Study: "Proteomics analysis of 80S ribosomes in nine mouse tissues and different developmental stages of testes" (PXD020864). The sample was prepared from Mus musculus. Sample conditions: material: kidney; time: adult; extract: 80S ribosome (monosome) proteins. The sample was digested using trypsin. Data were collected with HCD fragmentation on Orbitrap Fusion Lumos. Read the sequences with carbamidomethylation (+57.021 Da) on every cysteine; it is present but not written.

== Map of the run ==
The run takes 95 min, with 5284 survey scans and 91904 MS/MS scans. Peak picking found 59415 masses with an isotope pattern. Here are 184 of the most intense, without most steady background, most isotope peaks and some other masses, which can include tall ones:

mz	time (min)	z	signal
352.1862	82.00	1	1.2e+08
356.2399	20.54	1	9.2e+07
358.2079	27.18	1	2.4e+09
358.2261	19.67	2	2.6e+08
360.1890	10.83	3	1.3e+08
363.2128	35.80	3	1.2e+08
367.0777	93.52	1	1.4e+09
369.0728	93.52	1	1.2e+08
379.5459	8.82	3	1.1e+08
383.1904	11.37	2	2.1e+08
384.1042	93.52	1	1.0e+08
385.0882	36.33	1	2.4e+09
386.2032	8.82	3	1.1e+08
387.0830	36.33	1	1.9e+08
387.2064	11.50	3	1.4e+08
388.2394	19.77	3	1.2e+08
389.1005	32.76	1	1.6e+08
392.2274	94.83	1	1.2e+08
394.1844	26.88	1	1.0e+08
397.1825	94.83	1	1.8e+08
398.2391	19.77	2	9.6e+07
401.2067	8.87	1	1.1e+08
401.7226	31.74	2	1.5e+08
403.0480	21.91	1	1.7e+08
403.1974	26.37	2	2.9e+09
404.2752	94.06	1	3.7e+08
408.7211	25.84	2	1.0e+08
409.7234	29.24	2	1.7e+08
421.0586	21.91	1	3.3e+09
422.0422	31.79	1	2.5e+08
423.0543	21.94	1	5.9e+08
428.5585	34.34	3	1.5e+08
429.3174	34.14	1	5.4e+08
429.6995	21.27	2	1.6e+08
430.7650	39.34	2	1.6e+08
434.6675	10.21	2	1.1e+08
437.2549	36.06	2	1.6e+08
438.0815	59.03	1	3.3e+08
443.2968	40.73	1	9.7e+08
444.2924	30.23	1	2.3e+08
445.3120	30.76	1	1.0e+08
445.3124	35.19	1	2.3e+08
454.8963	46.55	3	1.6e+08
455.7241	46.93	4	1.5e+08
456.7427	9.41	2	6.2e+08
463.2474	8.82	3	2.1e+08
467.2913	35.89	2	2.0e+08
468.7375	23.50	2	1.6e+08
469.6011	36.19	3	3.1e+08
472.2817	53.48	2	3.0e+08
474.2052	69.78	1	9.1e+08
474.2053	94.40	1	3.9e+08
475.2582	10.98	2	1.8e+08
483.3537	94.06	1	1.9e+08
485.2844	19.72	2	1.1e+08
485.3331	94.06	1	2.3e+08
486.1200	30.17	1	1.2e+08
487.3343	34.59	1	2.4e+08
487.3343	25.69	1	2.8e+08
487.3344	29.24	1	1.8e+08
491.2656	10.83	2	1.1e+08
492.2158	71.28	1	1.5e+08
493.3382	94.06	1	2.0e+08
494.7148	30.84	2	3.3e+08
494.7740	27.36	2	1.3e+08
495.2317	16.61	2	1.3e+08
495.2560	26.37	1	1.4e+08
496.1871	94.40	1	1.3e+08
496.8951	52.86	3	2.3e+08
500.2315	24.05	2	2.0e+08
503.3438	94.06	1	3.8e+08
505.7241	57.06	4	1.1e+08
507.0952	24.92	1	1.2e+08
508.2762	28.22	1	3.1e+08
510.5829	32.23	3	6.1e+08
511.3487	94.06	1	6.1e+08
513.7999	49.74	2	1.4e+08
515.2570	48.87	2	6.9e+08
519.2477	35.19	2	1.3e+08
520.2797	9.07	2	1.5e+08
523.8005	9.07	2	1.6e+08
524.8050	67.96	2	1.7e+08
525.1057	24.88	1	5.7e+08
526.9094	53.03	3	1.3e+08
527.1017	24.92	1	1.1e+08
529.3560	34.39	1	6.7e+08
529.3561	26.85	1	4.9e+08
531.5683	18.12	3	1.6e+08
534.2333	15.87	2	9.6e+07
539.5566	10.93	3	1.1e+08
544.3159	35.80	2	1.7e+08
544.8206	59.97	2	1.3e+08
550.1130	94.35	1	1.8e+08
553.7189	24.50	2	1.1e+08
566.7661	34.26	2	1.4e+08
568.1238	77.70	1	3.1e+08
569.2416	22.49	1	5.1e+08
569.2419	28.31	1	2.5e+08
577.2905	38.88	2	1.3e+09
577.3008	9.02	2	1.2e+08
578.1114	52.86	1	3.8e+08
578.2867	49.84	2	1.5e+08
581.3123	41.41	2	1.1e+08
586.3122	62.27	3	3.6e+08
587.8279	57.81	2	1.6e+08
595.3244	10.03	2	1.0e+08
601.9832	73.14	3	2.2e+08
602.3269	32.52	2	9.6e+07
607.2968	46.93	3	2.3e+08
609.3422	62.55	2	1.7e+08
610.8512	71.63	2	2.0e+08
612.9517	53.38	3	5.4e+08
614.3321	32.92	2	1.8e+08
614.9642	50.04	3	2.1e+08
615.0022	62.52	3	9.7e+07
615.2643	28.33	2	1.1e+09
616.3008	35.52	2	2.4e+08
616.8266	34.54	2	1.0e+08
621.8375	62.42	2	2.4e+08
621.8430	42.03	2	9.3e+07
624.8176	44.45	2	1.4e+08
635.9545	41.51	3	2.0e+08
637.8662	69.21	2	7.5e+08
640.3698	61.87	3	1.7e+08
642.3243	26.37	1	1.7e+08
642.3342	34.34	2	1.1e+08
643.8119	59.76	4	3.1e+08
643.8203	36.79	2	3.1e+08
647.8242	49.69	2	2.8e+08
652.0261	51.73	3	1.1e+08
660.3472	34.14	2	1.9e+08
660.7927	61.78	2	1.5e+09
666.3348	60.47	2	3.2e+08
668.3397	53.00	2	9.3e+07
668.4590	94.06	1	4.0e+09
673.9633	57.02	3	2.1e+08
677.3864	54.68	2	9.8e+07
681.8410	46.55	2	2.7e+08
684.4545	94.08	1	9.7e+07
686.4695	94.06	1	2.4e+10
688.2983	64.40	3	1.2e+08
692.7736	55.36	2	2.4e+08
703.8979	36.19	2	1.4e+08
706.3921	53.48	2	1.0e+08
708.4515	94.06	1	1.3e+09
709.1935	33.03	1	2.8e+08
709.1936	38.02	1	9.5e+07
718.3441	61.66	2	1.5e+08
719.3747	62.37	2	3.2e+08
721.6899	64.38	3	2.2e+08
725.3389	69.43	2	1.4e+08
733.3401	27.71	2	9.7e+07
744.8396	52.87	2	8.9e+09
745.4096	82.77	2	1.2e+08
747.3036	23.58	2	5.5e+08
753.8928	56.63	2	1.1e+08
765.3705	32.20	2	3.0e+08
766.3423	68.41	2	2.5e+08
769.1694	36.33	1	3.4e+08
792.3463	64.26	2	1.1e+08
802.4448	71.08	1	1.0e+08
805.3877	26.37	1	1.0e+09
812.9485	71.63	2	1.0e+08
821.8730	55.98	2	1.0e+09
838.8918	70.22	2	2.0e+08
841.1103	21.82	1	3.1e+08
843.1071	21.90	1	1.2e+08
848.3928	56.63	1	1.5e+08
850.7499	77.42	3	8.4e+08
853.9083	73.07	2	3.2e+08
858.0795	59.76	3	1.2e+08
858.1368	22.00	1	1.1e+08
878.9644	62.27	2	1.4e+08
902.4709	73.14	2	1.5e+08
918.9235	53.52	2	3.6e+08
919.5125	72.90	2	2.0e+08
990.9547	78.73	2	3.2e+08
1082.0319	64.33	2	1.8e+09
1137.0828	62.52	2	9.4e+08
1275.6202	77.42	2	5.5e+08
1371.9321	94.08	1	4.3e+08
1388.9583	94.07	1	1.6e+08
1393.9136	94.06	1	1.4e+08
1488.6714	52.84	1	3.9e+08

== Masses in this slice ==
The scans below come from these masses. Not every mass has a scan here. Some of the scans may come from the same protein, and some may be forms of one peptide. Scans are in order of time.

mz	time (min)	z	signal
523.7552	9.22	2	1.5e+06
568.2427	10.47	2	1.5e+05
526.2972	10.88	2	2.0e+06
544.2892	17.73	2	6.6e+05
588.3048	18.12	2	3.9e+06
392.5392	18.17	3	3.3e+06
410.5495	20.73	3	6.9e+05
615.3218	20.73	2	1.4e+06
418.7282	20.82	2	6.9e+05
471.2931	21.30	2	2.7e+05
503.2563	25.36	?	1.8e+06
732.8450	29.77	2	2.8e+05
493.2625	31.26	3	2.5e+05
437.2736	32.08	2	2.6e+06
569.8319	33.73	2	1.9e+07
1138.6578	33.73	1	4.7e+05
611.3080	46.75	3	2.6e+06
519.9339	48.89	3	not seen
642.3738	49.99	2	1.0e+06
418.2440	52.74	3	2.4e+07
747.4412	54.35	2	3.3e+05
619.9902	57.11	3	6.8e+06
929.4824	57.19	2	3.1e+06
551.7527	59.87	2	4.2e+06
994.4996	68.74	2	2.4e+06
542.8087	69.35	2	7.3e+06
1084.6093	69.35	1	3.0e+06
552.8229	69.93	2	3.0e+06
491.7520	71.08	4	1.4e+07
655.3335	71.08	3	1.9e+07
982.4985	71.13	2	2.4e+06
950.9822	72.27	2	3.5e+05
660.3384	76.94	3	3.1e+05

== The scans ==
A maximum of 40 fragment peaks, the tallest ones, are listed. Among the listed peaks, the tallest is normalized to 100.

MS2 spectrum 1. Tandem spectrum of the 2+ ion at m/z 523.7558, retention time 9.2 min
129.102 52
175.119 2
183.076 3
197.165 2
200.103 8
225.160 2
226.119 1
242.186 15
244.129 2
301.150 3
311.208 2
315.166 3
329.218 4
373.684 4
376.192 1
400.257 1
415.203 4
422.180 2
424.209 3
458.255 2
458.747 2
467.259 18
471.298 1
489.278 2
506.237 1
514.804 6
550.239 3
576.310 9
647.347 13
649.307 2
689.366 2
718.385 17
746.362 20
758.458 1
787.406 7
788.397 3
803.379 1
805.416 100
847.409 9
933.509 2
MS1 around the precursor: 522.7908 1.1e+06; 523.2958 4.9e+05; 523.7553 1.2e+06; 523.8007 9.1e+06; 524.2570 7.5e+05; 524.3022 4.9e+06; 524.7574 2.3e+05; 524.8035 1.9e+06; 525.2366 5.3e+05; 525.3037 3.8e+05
Candidate peptides:
1) AQTPVQSCR	high
Peaks accounted for: y1 = 175.119; y3 = 422.180; y4 = 550.239; y5 = 649.307; y6 = 746.362; y6++ = 373.684; y7 = 847.409; y7++ = 424.209; b2 = 200.103; b3 = 301.150; y7-H2O++ = 415.203; b2-NH3 = 183.076
Probable second peptide in the scan: LKSAASLNSR, 2+, precursor 523.80. Ions: b2 = 242.186; b3 = 329.218; y3 = 376.192; b4 = 400.257; y4 = 489.278; y5 = 576.310; y6 = 647.347; y7 = 718.385; y8 = 805.416; y9 = 933.509

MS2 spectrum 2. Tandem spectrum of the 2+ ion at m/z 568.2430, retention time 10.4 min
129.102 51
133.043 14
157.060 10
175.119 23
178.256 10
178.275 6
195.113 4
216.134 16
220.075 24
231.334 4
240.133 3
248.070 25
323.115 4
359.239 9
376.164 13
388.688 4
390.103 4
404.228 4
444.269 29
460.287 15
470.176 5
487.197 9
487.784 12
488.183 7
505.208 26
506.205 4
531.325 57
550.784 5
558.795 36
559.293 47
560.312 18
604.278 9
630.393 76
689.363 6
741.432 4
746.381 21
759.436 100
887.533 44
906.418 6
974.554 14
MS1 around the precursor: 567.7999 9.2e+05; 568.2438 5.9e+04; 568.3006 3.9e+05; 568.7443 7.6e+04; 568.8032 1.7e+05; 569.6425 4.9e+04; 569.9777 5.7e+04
Candidate peptides:
1) DNCGEGVQTR	fairly high
Peaks accounted for: y1 = 175.119; y3 = 404.228; y5 = 560.312; y6 = 689.363; y7 = 746.381; y8 = 906.418; b3 = 390.103; Imm-C(cam) = 133.043
Probable second peptide in the scan: CSKEVATAIR, 2+, precursor 567.80. Ions: b2 = 248.070; y3 = 359.239; b3 = 376.164; y4 = 460.287; b4 = 505.208; y5 = 531.325; b5 = 604.278; y6 = 630.393; y7 = 759.436; y8 = 887.533

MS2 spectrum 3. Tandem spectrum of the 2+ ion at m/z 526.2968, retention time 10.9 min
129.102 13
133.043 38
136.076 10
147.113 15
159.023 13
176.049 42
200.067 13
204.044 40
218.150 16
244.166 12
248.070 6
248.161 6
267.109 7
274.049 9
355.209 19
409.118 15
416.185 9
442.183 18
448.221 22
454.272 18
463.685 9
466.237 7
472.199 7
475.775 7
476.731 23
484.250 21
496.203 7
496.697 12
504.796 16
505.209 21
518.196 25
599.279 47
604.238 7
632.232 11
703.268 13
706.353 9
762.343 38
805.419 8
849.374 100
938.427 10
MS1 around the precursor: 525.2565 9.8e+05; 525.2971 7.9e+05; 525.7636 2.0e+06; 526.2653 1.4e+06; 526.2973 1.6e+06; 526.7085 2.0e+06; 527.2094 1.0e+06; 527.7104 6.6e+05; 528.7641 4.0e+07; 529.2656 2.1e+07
Candidate peptides:
1) [+43.0058]-TPAQKAPAPK	very low
2) TPAQK[+43.0058]APAPK	very low
Same sequence; the site is what is uncertain.
Peaks accounted for (first sequence): y1 = 147.113; y2 = 244.166; y9++ = 454.272; y1-H2O = 129.102

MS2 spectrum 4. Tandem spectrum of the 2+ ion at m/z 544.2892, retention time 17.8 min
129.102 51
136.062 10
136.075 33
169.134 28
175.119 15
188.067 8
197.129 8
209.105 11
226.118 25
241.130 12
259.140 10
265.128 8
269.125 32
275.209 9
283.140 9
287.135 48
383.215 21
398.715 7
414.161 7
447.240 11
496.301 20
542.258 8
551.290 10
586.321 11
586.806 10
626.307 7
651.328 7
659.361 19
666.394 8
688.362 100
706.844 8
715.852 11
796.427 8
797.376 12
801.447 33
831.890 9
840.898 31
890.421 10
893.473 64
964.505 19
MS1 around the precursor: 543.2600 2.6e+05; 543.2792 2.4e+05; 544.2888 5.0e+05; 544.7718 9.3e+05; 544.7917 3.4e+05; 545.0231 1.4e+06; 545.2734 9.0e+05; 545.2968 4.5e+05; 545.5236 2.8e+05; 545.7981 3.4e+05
Candidate peptides:
1) [+43.0058]-GSVLPNSDKK	very low
Peaks accounted for: y2 = 275.209; y6 = 688.362; y7 = 801.447; b2 = 188.067; b3 = 287.135; y1-H2O = 129.102; b3-H2O = 269.125; a3 = 259.140; int. PNSD = 414.161; int. PNSDK = 542.258

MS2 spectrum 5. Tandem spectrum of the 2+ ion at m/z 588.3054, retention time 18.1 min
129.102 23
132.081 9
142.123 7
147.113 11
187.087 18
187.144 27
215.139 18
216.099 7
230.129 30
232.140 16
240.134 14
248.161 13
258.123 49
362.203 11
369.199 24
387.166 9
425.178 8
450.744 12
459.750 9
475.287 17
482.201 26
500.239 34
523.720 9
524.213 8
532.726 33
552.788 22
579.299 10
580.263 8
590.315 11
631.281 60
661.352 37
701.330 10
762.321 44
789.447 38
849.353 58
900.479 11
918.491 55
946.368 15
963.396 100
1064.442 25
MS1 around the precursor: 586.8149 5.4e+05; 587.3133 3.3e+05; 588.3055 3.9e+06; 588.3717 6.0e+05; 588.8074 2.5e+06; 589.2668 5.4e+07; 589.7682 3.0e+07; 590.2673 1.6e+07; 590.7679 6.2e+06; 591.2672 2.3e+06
Candidate peptides:
1) AWEKADINTK	high
Peaks accounted for: y1 = 147.113; y2 = 248.161; y3 = 362.203; y4 = 475.287; y5 = 590.315; y6 = 661.352; y7 = 789.447; y8 = 918.491; y8++ = 459.750; y9++ = 552.788; b2 = 258.123; b3 = 387.166; b6 = 701.330; y1-H2O = 129.102; y8-H2O = 900.479; y8-H2O++ = 450.744; a2 = 230.129; precursor-H2O++ = 579.299

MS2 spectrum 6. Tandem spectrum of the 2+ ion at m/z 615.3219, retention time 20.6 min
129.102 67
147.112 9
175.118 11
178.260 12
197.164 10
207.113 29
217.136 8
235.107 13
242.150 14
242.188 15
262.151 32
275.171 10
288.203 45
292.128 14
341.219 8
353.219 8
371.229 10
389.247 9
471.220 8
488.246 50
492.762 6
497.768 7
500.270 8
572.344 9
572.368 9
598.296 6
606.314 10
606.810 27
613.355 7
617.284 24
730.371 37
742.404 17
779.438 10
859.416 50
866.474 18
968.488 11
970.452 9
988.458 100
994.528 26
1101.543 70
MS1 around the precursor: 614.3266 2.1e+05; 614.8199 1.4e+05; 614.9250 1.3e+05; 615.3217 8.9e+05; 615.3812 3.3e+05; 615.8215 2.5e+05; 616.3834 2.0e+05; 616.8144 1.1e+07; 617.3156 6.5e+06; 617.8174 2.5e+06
Candidate peptides:
1) KLEELEPESR	high
Peaks accounted for: y1 = 175.118; y2 = 262.151; y4 = 488.246; y5 = 617.284; y6 = 730.371; y7 = 859.416; y8 = 988.458; y9 = 1101.543; b2 = 242.188; b3 = 371.229; b4 = 500.270; b5 = 613.355; b6 = 742.404; b8 = 968.488; y4-NH3 = 471.220; y8-H2O = 970.452; b3-H2O = 353.219; precursor-H2O++ = 606.314; precursor-NH3++ = 606.810

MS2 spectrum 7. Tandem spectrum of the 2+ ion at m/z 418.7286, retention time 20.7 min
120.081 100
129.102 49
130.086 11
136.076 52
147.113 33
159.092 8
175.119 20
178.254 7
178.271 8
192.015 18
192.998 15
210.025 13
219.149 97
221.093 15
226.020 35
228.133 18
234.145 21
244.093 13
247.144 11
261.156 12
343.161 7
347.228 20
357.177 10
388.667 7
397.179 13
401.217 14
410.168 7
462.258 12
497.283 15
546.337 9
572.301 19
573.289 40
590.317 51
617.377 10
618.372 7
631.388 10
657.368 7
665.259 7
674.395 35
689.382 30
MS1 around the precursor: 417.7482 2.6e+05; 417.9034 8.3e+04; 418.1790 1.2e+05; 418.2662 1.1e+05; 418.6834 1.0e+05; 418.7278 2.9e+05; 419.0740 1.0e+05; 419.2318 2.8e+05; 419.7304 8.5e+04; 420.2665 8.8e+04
Candidate peptides:
1) FVQDLSK	high
Peaks accounted for: y1 = 147.113; y2 = 234.145; y3 = 347.228; y4 = 462.258; y5 = 590.317; y6 = 689.382; b2 = 247.144; y1-H2O = 129.102; y1-NH3 = 130.086; y5-H2O = 572.301; y5-NH3 = 573.289; a2 = 219.149; int. VQ = 228.133; int. QD = 244.093; int. VQD = 343.161; int. QDL = 357.177; Imm-F = 120.081

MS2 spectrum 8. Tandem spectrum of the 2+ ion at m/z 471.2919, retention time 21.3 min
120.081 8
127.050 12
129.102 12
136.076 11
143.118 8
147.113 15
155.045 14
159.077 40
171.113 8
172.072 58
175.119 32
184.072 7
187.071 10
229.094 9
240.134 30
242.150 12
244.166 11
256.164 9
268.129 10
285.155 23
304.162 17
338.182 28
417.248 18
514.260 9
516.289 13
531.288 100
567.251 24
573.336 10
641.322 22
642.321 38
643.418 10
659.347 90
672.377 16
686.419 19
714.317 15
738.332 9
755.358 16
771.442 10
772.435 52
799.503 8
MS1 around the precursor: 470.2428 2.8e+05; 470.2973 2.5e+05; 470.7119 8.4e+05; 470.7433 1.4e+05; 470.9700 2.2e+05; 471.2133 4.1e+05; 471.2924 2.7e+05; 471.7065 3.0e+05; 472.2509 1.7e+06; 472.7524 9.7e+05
Candidate peptides:
1) AAILK[+43.0058]ASPK	low
Peaks accounted for: y1 = 147.113; y2 = 244.166; y5 = 573.336; y6 = 686.419; y7 = 799.503; b3 = 256.164; y1-H2O = 129.102

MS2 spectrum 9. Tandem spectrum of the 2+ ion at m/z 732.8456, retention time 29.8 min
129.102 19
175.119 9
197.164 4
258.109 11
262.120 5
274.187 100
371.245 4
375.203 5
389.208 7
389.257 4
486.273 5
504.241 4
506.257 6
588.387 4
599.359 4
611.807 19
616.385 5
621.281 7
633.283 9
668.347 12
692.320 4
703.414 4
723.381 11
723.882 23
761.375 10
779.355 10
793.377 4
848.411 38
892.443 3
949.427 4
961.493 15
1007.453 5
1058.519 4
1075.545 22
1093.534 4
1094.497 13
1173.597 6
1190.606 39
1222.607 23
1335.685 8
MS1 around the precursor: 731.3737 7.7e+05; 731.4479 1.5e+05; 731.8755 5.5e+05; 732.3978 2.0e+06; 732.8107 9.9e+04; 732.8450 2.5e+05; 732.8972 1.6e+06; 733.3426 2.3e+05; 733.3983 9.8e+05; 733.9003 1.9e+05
Candidate peptides:
1) AGEISDLSAN[+0.9840]SGGSAK	fairly high
Peaks accounted for: y6 = 506.257; y7 = 621.281; y8 = 692.320; y9 = 779.355; y10 = 892.443; y11 = 1007.453; y11++ = 504.241; y12 = 1094.497; b3 = 258.109; y1-H2O = 129.102

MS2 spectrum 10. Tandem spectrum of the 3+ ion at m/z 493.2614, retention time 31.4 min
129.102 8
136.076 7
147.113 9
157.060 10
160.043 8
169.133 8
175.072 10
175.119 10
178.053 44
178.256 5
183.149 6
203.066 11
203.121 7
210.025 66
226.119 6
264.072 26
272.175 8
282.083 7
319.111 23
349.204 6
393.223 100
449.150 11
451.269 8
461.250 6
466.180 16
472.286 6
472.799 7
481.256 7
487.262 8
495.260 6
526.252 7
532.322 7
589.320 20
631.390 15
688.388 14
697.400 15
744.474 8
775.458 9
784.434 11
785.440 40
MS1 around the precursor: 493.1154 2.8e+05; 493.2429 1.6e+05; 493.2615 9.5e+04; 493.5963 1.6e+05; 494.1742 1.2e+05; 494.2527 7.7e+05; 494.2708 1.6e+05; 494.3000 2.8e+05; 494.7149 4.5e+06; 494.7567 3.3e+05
Candidate peptides:
1) QSVELHSPQSLPR	fairly high
Peaks accounted for: y1 = 175.119; y2 = 272.175; y4 = 472.286; y6 = 697.400; y6++ = 349.204; y7 = 784.434; y8++ = 461.250; precursor-H2O+++ = 487.262

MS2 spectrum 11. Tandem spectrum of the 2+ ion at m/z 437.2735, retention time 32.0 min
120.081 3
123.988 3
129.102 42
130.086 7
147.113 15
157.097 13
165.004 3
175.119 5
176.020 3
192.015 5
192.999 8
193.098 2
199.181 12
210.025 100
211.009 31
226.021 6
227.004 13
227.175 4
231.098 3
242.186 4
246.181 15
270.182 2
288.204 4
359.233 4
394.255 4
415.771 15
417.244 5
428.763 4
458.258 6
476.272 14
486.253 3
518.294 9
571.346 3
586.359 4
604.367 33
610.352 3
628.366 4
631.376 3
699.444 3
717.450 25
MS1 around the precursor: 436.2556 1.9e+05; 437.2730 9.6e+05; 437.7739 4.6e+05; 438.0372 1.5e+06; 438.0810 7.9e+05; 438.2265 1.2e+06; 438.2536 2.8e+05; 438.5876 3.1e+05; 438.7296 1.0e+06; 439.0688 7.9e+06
Candidate peptides:
1) [+43.0058]-IIKTEVK	fairly high
Peaks accounted for: y1 = 147.113; y2 = 246.181; y4 = 476.272; y5 = 604.367; y6 = 717.450; y6++ = 359.233; b1 = 157.097; b2 = 270.182; b5 = 628.366; y1-NH3 = 130.086; y4-H2O = 458.258; y5-H2O = 586.359; y6-H2O = 699.444; b5-H2O = 610.352; a1 = 129.102; a2 = 242.186; precursor-NH3++ = 428.763; int. TE = 231.098

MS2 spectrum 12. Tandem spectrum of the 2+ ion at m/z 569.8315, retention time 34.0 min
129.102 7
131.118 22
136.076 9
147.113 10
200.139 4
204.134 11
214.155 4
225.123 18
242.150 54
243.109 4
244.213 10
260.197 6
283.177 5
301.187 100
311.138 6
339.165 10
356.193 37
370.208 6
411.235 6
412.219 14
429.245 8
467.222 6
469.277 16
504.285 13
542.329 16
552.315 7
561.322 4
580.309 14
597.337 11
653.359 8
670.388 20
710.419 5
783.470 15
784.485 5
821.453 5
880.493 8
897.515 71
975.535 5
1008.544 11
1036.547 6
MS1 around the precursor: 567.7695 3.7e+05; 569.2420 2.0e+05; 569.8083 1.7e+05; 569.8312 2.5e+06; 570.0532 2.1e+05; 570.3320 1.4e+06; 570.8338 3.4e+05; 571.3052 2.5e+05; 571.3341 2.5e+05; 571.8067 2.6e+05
Candidate peptides:
1) LQNLQLQPGK	high
Peaks accounted for: y1 = 147.113; y2 = 204.134; y3 = 301.187; y4 = 429.245; y5 = 542.329; y6 = 670.388; y7 = 783.470; y8 = 897.515; b2 = 242.150; b3 = 356.193; b4 = 469.277; b5 = 597.337; b6 = 710.419; y1-H2O = 129.102; y3-H2O = 283.177; y4-H2O = 411.235; y4-NH3 = 412.219; y6-NH3 = 653.359; y8-NH3 = 880.493; y9-NH3 = 1008.544; b2-NH3 = 225.123; b3-NH3 = 339.165; b5-NH3 = 580.309; b7-NH3 = 821.453; a2 = 214.155; precursor-NH3++ = 561.322; int. QN = 243.109; int. QLQ = 370.208

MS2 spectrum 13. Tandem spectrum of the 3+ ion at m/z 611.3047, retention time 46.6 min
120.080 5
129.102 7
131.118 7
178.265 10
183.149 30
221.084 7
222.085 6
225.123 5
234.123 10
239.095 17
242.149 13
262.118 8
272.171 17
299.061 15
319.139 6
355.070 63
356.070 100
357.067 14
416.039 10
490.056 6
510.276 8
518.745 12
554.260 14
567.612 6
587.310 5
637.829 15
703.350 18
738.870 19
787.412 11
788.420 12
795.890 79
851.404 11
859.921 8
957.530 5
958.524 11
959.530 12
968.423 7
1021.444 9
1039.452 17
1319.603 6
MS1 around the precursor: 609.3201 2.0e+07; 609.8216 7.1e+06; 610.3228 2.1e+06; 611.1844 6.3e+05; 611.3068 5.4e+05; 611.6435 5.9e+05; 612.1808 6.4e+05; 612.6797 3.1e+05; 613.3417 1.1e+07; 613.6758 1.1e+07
Candidate peptides:
1) LQNAMTESGVMLREPR	fairly high
Peaks accounted for: y2 = 272.171; y8 = 957.530; y10++ = 587.310; y11++ = 637.829; y12++ = 703.350; y13++ = 738.870; y14++ = 795.890; y15++ = 859.921; b2 = 242.149; y15-NH3++ = 851.404; b2-NH3 = 225.123

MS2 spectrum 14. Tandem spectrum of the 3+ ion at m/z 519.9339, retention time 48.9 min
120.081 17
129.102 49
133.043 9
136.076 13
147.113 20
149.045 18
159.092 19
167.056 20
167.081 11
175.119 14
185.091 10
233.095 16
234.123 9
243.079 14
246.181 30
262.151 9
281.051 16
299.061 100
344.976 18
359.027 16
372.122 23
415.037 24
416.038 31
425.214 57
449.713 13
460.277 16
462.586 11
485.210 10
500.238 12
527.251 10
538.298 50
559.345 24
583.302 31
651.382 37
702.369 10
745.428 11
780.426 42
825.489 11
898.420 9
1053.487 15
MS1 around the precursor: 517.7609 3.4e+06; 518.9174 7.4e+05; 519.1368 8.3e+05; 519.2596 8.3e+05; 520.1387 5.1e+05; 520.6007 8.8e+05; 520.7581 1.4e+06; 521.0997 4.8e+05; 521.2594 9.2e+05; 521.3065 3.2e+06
Candidate peptides:
1) DGPGGKEATWVVDVK	fairly high
Peaks accounted for: y1 = 147.113; y2 = 246.181; y4 = 460.277; y5 = 559.345; y6 = 745.428; y13+++ = 462.586; y1-H2O = 129.102; Imm-W = 159.092
Probable second peptide in the scan: EMELIYSR, 2+, precursor 520.76. Ions: y1 = 175.119; y2 = 262.151; y3 = 425.214; y4 = 538.298; y5 = 651.382; y6 = 780.426

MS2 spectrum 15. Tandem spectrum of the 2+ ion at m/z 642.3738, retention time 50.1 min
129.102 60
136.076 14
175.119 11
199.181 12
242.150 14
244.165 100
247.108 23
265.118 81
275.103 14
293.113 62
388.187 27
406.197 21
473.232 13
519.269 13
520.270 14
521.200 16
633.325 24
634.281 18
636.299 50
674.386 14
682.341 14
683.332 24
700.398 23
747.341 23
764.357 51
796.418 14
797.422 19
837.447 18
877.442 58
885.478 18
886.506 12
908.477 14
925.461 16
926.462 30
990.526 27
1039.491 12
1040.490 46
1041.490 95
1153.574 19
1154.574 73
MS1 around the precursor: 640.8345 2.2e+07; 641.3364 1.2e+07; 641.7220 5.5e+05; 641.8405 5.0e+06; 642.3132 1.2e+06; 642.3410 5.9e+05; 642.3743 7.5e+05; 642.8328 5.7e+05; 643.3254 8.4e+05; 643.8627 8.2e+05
Candidate peptides:
1) AAIAAAAAAAAAK[+43.0058]AK	very low
2) AAIAAAAAAAAAKAK[+43.0058]	very low
Same sequence; the site is what is uncertain.
Peaks accounted for (first sequence): y10 = 886.506; y1-H2O = 129.102

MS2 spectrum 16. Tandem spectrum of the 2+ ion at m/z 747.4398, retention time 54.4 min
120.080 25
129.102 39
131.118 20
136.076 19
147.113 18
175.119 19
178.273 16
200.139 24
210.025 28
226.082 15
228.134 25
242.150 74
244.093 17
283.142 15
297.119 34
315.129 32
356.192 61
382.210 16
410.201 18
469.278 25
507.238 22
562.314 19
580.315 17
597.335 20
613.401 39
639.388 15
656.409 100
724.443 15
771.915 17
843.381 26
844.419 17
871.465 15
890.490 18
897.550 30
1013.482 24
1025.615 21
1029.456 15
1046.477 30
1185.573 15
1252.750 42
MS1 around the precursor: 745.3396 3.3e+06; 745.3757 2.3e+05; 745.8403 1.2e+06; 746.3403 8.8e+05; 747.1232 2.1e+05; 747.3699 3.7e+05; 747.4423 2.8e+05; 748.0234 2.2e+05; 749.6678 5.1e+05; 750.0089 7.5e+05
Candidate peptides:
1) LQNLQLQPGKAK[+43.0058]L	very low
2) LQNLQLQPGK[+43.0058]AKL	very low
Same sequence; the site is what is uncertain.
Peaks accounted for (first sequence): y6 = 656.409; y8 = 897.550; y9 = 1025.615; b2 = 242.150; b3 = 356.192; b4 = 469.278; b5 = 597.335; y6-NH3 = 639.388; b5-NH3 = 580.315; int. QPG = 283.142

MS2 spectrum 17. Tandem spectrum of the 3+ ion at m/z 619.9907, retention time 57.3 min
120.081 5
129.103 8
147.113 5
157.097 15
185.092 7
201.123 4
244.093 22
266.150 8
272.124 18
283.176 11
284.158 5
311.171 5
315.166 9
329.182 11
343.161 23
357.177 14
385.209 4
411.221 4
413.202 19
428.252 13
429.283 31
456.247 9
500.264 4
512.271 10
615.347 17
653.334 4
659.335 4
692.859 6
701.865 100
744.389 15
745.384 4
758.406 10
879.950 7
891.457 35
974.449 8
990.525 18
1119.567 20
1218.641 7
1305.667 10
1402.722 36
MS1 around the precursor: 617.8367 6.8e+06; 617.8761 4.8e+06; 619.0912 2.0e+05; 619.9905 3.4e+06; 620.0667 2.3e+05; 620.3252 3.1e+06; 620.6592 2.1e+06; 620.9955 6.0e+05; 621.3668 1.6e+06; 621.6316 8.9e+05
Candidate peptides:
1) VGDAIPSVEVFEGEPGKK	high
Peaks accounted for: y1 = 147.113; y4 = 429.283; y6 = 615.347; y7 = 744.389; y8 = 891.457; y9 = 990.525; y10 = 1119.567; y11 = 1218.641; y12 = 1305.667; y12++ = 653.334; y13 = 1402.722; y13++ = 701.865; y14++ = 758.406; y17++ = 879.950; b2 = 157.097; b3 = 272.124; b4 = 343.161; b5 = 456.247; y13-H2O++ = 692.859; a2 = 129.103; a4 = 315.166; a5 = 428.252; int. PS = 185.092; int. GDA = 244.093; int. PGK = 283.176; int. GDAI = 357.177; int. PSVE = 413.202; int. PSVEV = 512.271; Imm-F = 120.081

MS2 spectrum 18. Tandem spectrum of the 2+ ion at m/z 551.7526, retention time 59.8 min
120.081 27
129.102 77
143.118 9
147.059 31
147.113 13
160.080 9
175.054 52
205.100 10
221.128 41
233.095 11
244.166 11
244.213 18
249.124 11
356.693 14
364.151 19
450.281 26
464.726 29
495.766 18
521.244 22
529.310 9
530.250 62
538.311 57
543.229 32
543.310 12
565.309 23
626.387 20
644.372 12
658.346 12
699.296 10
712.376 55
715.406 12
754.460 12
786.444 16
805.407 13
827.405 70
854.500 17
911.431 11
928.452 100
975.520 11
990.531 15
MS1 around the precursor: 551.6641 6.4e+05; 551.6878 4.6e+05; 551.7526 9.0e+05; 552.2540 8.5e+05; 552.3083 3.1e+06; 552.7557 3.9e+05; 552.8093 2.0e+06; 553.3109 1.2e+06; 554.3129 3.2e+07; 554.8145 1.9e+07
Candidate peptides:
1) [+43.0058]-MTDFDRFK	fairly high
Peaks accounted for: y1 = 147.113; y3 = 450.281; y4 = 565.309; y5 = 712.376; y5++ = 356.693; y6 = 827.405; y7 = 928.452; y7++ = 464.726; b1 = 175.054; y1-H2O = 129.102; y7-NH3 = 911.431; a1 = 147.059; int. TDF = 364.151; Imm-F = 120.081

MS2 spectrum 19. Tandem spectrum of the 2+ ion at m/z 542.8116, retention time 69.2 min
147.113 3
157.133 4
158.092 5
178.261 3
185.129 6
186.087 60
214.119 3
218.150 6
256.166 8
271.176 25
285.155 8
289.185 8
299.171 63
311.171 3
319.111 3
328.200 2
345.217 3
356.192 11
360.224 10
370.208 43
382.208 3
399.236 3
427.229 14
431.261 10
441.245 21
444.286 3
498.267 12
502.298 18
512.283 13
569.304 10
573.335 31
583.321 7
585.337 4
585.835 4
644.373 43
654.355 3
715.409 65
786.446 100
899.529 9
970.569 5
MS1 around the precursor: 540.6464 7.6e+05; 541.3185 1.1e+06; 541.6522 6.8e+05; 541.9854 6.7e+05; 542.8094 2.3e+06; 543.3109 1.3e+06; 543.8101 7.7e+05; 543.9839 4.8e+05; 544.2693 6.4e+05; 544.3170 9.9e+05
Candidate peptides:
1) [+43.0058]-AAIAAAAAAAAAK	fairly high
Peaks accounted for: y1 = 147.113; y2 = 218.150; y3 = 289.185; y4 = 360.224; y5 = 431.261; y6 = 502.298; y7 = 573.335; y8 = 644.373; y9 = 715.409; y10 = 786.446; y11 = 899.529; y12 = 970.569; b2 = 186.087; b3 = 299.171; b4 = 370.208; b5 = 441.245; b6 = 512.283; b7 = 583.321; b8 = 654.355; a2 = 158.092; a3 = 271.176; int. AI-CO = 157.133; int. AI = 185.129; int. AAA = 214.119; int. AIA = 256.166; int. AAAA = 285.155

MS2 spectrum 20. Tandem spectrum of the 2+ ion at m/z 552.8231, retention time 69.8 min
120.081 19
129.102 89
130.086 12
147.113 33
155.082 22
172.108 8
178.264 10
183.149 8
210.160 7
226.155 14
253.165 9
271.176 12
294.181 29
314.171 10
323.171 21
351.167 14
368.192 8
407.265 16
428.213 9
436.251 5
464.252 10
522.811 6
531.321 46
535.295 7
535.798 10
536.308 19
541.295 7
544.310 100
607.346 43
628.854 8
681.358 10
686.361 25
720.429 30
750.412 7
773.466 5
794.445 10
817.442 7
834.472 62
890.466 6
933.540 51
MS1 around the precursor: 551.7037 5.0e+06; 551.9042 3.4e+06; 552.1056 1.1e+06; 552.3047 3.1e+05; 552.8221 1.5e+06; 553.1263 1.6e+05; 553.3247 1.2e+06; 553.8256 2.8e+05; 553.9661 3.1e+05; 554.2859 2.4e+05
Candidate peptides:
1) [+43.0058]-KVNLAELFK	fairly high
Peaks accounted for: y1 = 147.113; y2 = 294.181; y3 = 407.265; y4 = 536.308; y5 = 607.346; y6 = 720.429; y7 = 834.472; y8 = 933.540; b1 = 172.108; b2 = 271.176; y1-H2O = 129.102; y1-NH3 = 130.086; y7-NH3 = 817.442; b2-H2O = 253.165; b3-NH3 = 368.192; b6-NH3 = 681.358; b7-NH3 = 794.445; precursor-NH3++ = 544.310; int. LAE = 314.171; int. NLAE = 428.213; Imm-F = 120.081

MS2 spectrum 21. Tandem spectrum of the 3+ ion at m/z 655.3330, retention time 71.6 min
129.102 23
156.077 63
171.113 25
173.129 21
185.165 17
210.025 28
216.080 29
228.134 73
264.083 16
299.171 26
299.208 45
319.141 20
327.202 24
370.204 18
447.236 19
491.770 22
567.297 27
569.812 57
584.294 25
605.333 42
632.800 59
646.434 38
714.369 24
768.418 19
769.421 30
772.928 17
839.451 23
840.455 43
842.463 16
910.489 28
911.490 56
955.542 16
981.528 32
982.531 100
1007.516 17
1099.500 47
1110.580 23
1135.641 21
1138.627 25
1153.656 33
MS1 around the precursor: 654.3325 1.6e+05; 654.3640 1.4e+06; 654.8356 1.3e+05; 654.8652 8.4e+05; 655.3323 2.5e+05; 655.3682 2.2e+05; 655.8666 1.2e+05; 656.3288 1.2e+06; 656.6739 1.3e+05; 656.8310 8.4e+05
Candidate peptides:
1) CMQLTDFILKFPHSAR	fairly high
Peaks accounted for: y5 = 567.297; y6 = 714.369; y7 = 842.463; y8 = 955.542; y13++ = 772.928; a2 = 264.083

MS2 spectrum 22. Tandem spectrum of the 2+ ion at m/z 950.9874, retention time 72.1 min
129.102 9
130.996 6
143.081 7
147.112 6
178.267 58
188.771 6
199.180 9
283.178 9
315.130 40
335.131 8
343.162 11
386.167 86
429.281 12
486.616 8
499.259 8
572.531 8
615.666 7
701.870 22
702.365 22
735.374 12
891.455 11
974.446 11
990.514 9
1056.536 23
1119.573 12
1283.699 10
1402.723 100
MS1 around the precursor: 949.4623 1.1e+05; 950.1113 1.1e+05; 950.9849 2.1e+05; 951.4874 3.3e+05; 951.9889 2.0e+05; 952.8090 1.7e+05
Against scan 17, this peptide measures about 43.01 Da heavier. The peaks in common include scan 17's y1, y4, y8, y9, y10, y13 and y13++. Moved by the same mass: that scan's b3 to 315.130, b4 to 386.167, b5 to 499.259.
Candidate peptides:
1) [+43.0058]-VGDAIPSVEVFEGEPGKK	fairly high
Peaks accounted for: y1 = 147.112; y4 = 429.281; y8 = 891.455; y9 = 990.514; y10 = 1119.573; y13 = 1402.723; y13++ = 701.870; b1 = 143.081; b3 = 315.130; b4 = 386.167; b5 = 499.259; y1-H2O = 129.102; int. PGK = 283.178; y13++ isotope = 702.365

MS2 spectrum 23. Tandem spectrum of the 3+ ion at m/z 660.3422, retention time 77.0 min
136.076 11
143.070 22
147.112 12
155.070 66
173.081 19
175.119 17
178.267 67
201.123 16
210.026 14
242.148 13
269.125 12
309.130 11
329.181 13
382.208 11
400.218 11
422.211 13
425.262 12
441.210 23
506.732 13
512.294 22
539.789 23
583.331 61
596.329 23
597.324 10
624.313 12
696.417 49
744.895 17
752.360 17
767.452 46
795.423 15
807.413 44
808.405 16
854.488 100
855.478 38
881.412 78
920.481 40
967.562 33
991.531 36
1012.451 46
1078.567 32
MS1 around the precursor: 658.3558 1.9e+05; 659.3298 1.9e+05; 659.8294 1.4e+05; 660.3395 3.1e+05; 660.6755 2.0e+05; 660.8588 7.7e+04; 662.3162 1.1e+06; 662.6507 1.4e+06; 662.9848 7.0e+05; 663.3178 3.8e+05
Candidate peptides:
1) [+43.0058]-GAHLTTQEMLSALASHIR	medium
Peaks accounted for: y1 = 175.119; y3 = 425.262; y4 = 512.294; y5 = 583.331; y6 = 696.417; y7 = 767.452; y8 = 854.488; y9 = 967.562; b3 = 309.130; b3++ = 155.070; b4 = 422.211; b6 = 624.313; b7 = 752.360; b8 = 881.412; b8++ = 441.210; b9 = 1012.451; b9++ = 506.732; int. LS = 201.123

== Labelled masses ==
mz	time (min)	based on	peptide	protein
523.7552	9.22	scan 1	AQTPVQSCR	Eng
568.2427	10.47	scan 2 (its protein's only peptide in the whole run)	DNCGEGVQTR	Thsd7a (rests on one peptide)
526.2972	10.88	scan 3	[+43.0058]-TPAQKAPAPK (only a guess)	Rpl14, if the peptide is right
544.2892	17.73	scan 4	[+43.0058]-GSVLPNSDKK (only a guess)	Scp2, if the peptide is right
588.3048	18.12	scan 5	AWEKADINTK	Rpl14
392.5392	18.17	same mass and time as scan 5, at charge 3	AWEKADINTK	Rpl14
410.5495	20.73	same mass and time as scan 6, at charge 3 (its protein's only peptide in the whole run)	KLEELEPESR	Mrpl54 (rests on one peptide)
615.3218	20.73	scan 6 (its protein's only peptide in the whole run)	KLEELEPESR	Mrpl54 (rests on one peptide)
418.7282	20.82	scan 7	FVQDLSK	Ugp2
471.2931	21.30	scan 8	AAILK[+43.0058]ASPK (only a guess)	Rpl14, if the peptide is right
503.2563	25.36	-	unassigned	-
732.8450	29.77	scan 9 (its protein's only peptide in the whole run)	AGEISDLSAN[+0.9840]SGGSAK	Fxyd2 (rests on one peptide)
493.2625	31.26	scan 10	QSVELHSPQSLPR	Aqp2
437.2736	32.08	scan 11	[+43.0058]-IIKTEVK	Rpl14
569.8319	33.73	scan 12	LQNLQLQPGK	Scp2
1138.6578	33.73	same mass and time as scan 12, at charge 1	LQNLQLQPGK	Scp2
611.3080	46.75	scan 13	LQNAMTESGVMLREPR	Mrpl18
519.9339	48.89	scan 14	DGPGGKEATWVVDVK	Scp2
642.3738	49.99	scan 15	AAIAAAAAAAAAK[+43.0058]AK (only a guess)	Rpl14, if the peptide is right
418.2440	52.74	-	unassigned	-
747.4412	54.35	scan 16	LQNLQLQPGKAK[+43.0058]L (only a guess)	Scp2, if the peptide is right
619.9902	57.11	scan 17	VGDAIPSVEVFEGEPGKK	Prdx5
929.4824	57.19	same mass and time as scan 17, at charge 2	VGDAIPSVEVFEGEPGKK	Prdx5
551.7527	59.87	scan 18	[+43.0058]-MTDFDRFK	Rpl14
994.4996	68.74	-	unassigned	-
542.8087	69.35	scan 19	[+43.0058]-AAIAAAAAAAAAK	Rpl14
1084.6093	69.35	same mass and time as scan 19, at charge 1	[+43.0058]-AAIAAAAAAAAAK	Rpl14
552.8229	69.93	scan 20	[+43.0058]-KVNLAELFK	Prdx5
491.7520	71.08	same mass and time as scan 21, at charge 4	CMQLTDFILKFPHSAR	Rpl14
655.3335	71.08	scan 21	CMQLTDFILKFPHSAR	Rpl14
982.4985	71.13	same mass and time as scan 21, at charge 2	CMQLTDFILKFPHSAR	Rpl14
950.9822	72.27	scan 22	[+43.0058]-VGDAIPSVEVFEGEPGKK	Prdx5
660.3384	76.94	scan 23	[+43.0058]-GAHLTTQEMLSALASHIR (uncertain)	Mrpl53, if the peptide is right

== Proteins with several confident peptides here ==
- Scans 5, 11, 18, 19 and 21: 5 peptides of Large ribosomal subunit protein eL14 (Rpl14, Q9CR57). These scans cover residues 54-69, 76-85, 104-111, 122-128 and 148-160 of its 217 residues. Scans 3, 8 and 15 may belong here too.
- Scans 12 and 14: 2 peptides of Sterol carrier protein 2 (Scp2, P32020). These scans cover residues 465-479 and 535-544 of its 547 residues. Scans 4 and 16 may belong here too.
- Scans 17, 20 and 22: 2 peptides of Peroxiredoxin-5, mitochondrial (Prdx5, P99029). These scans cover residues 54-79 of its 210 residues.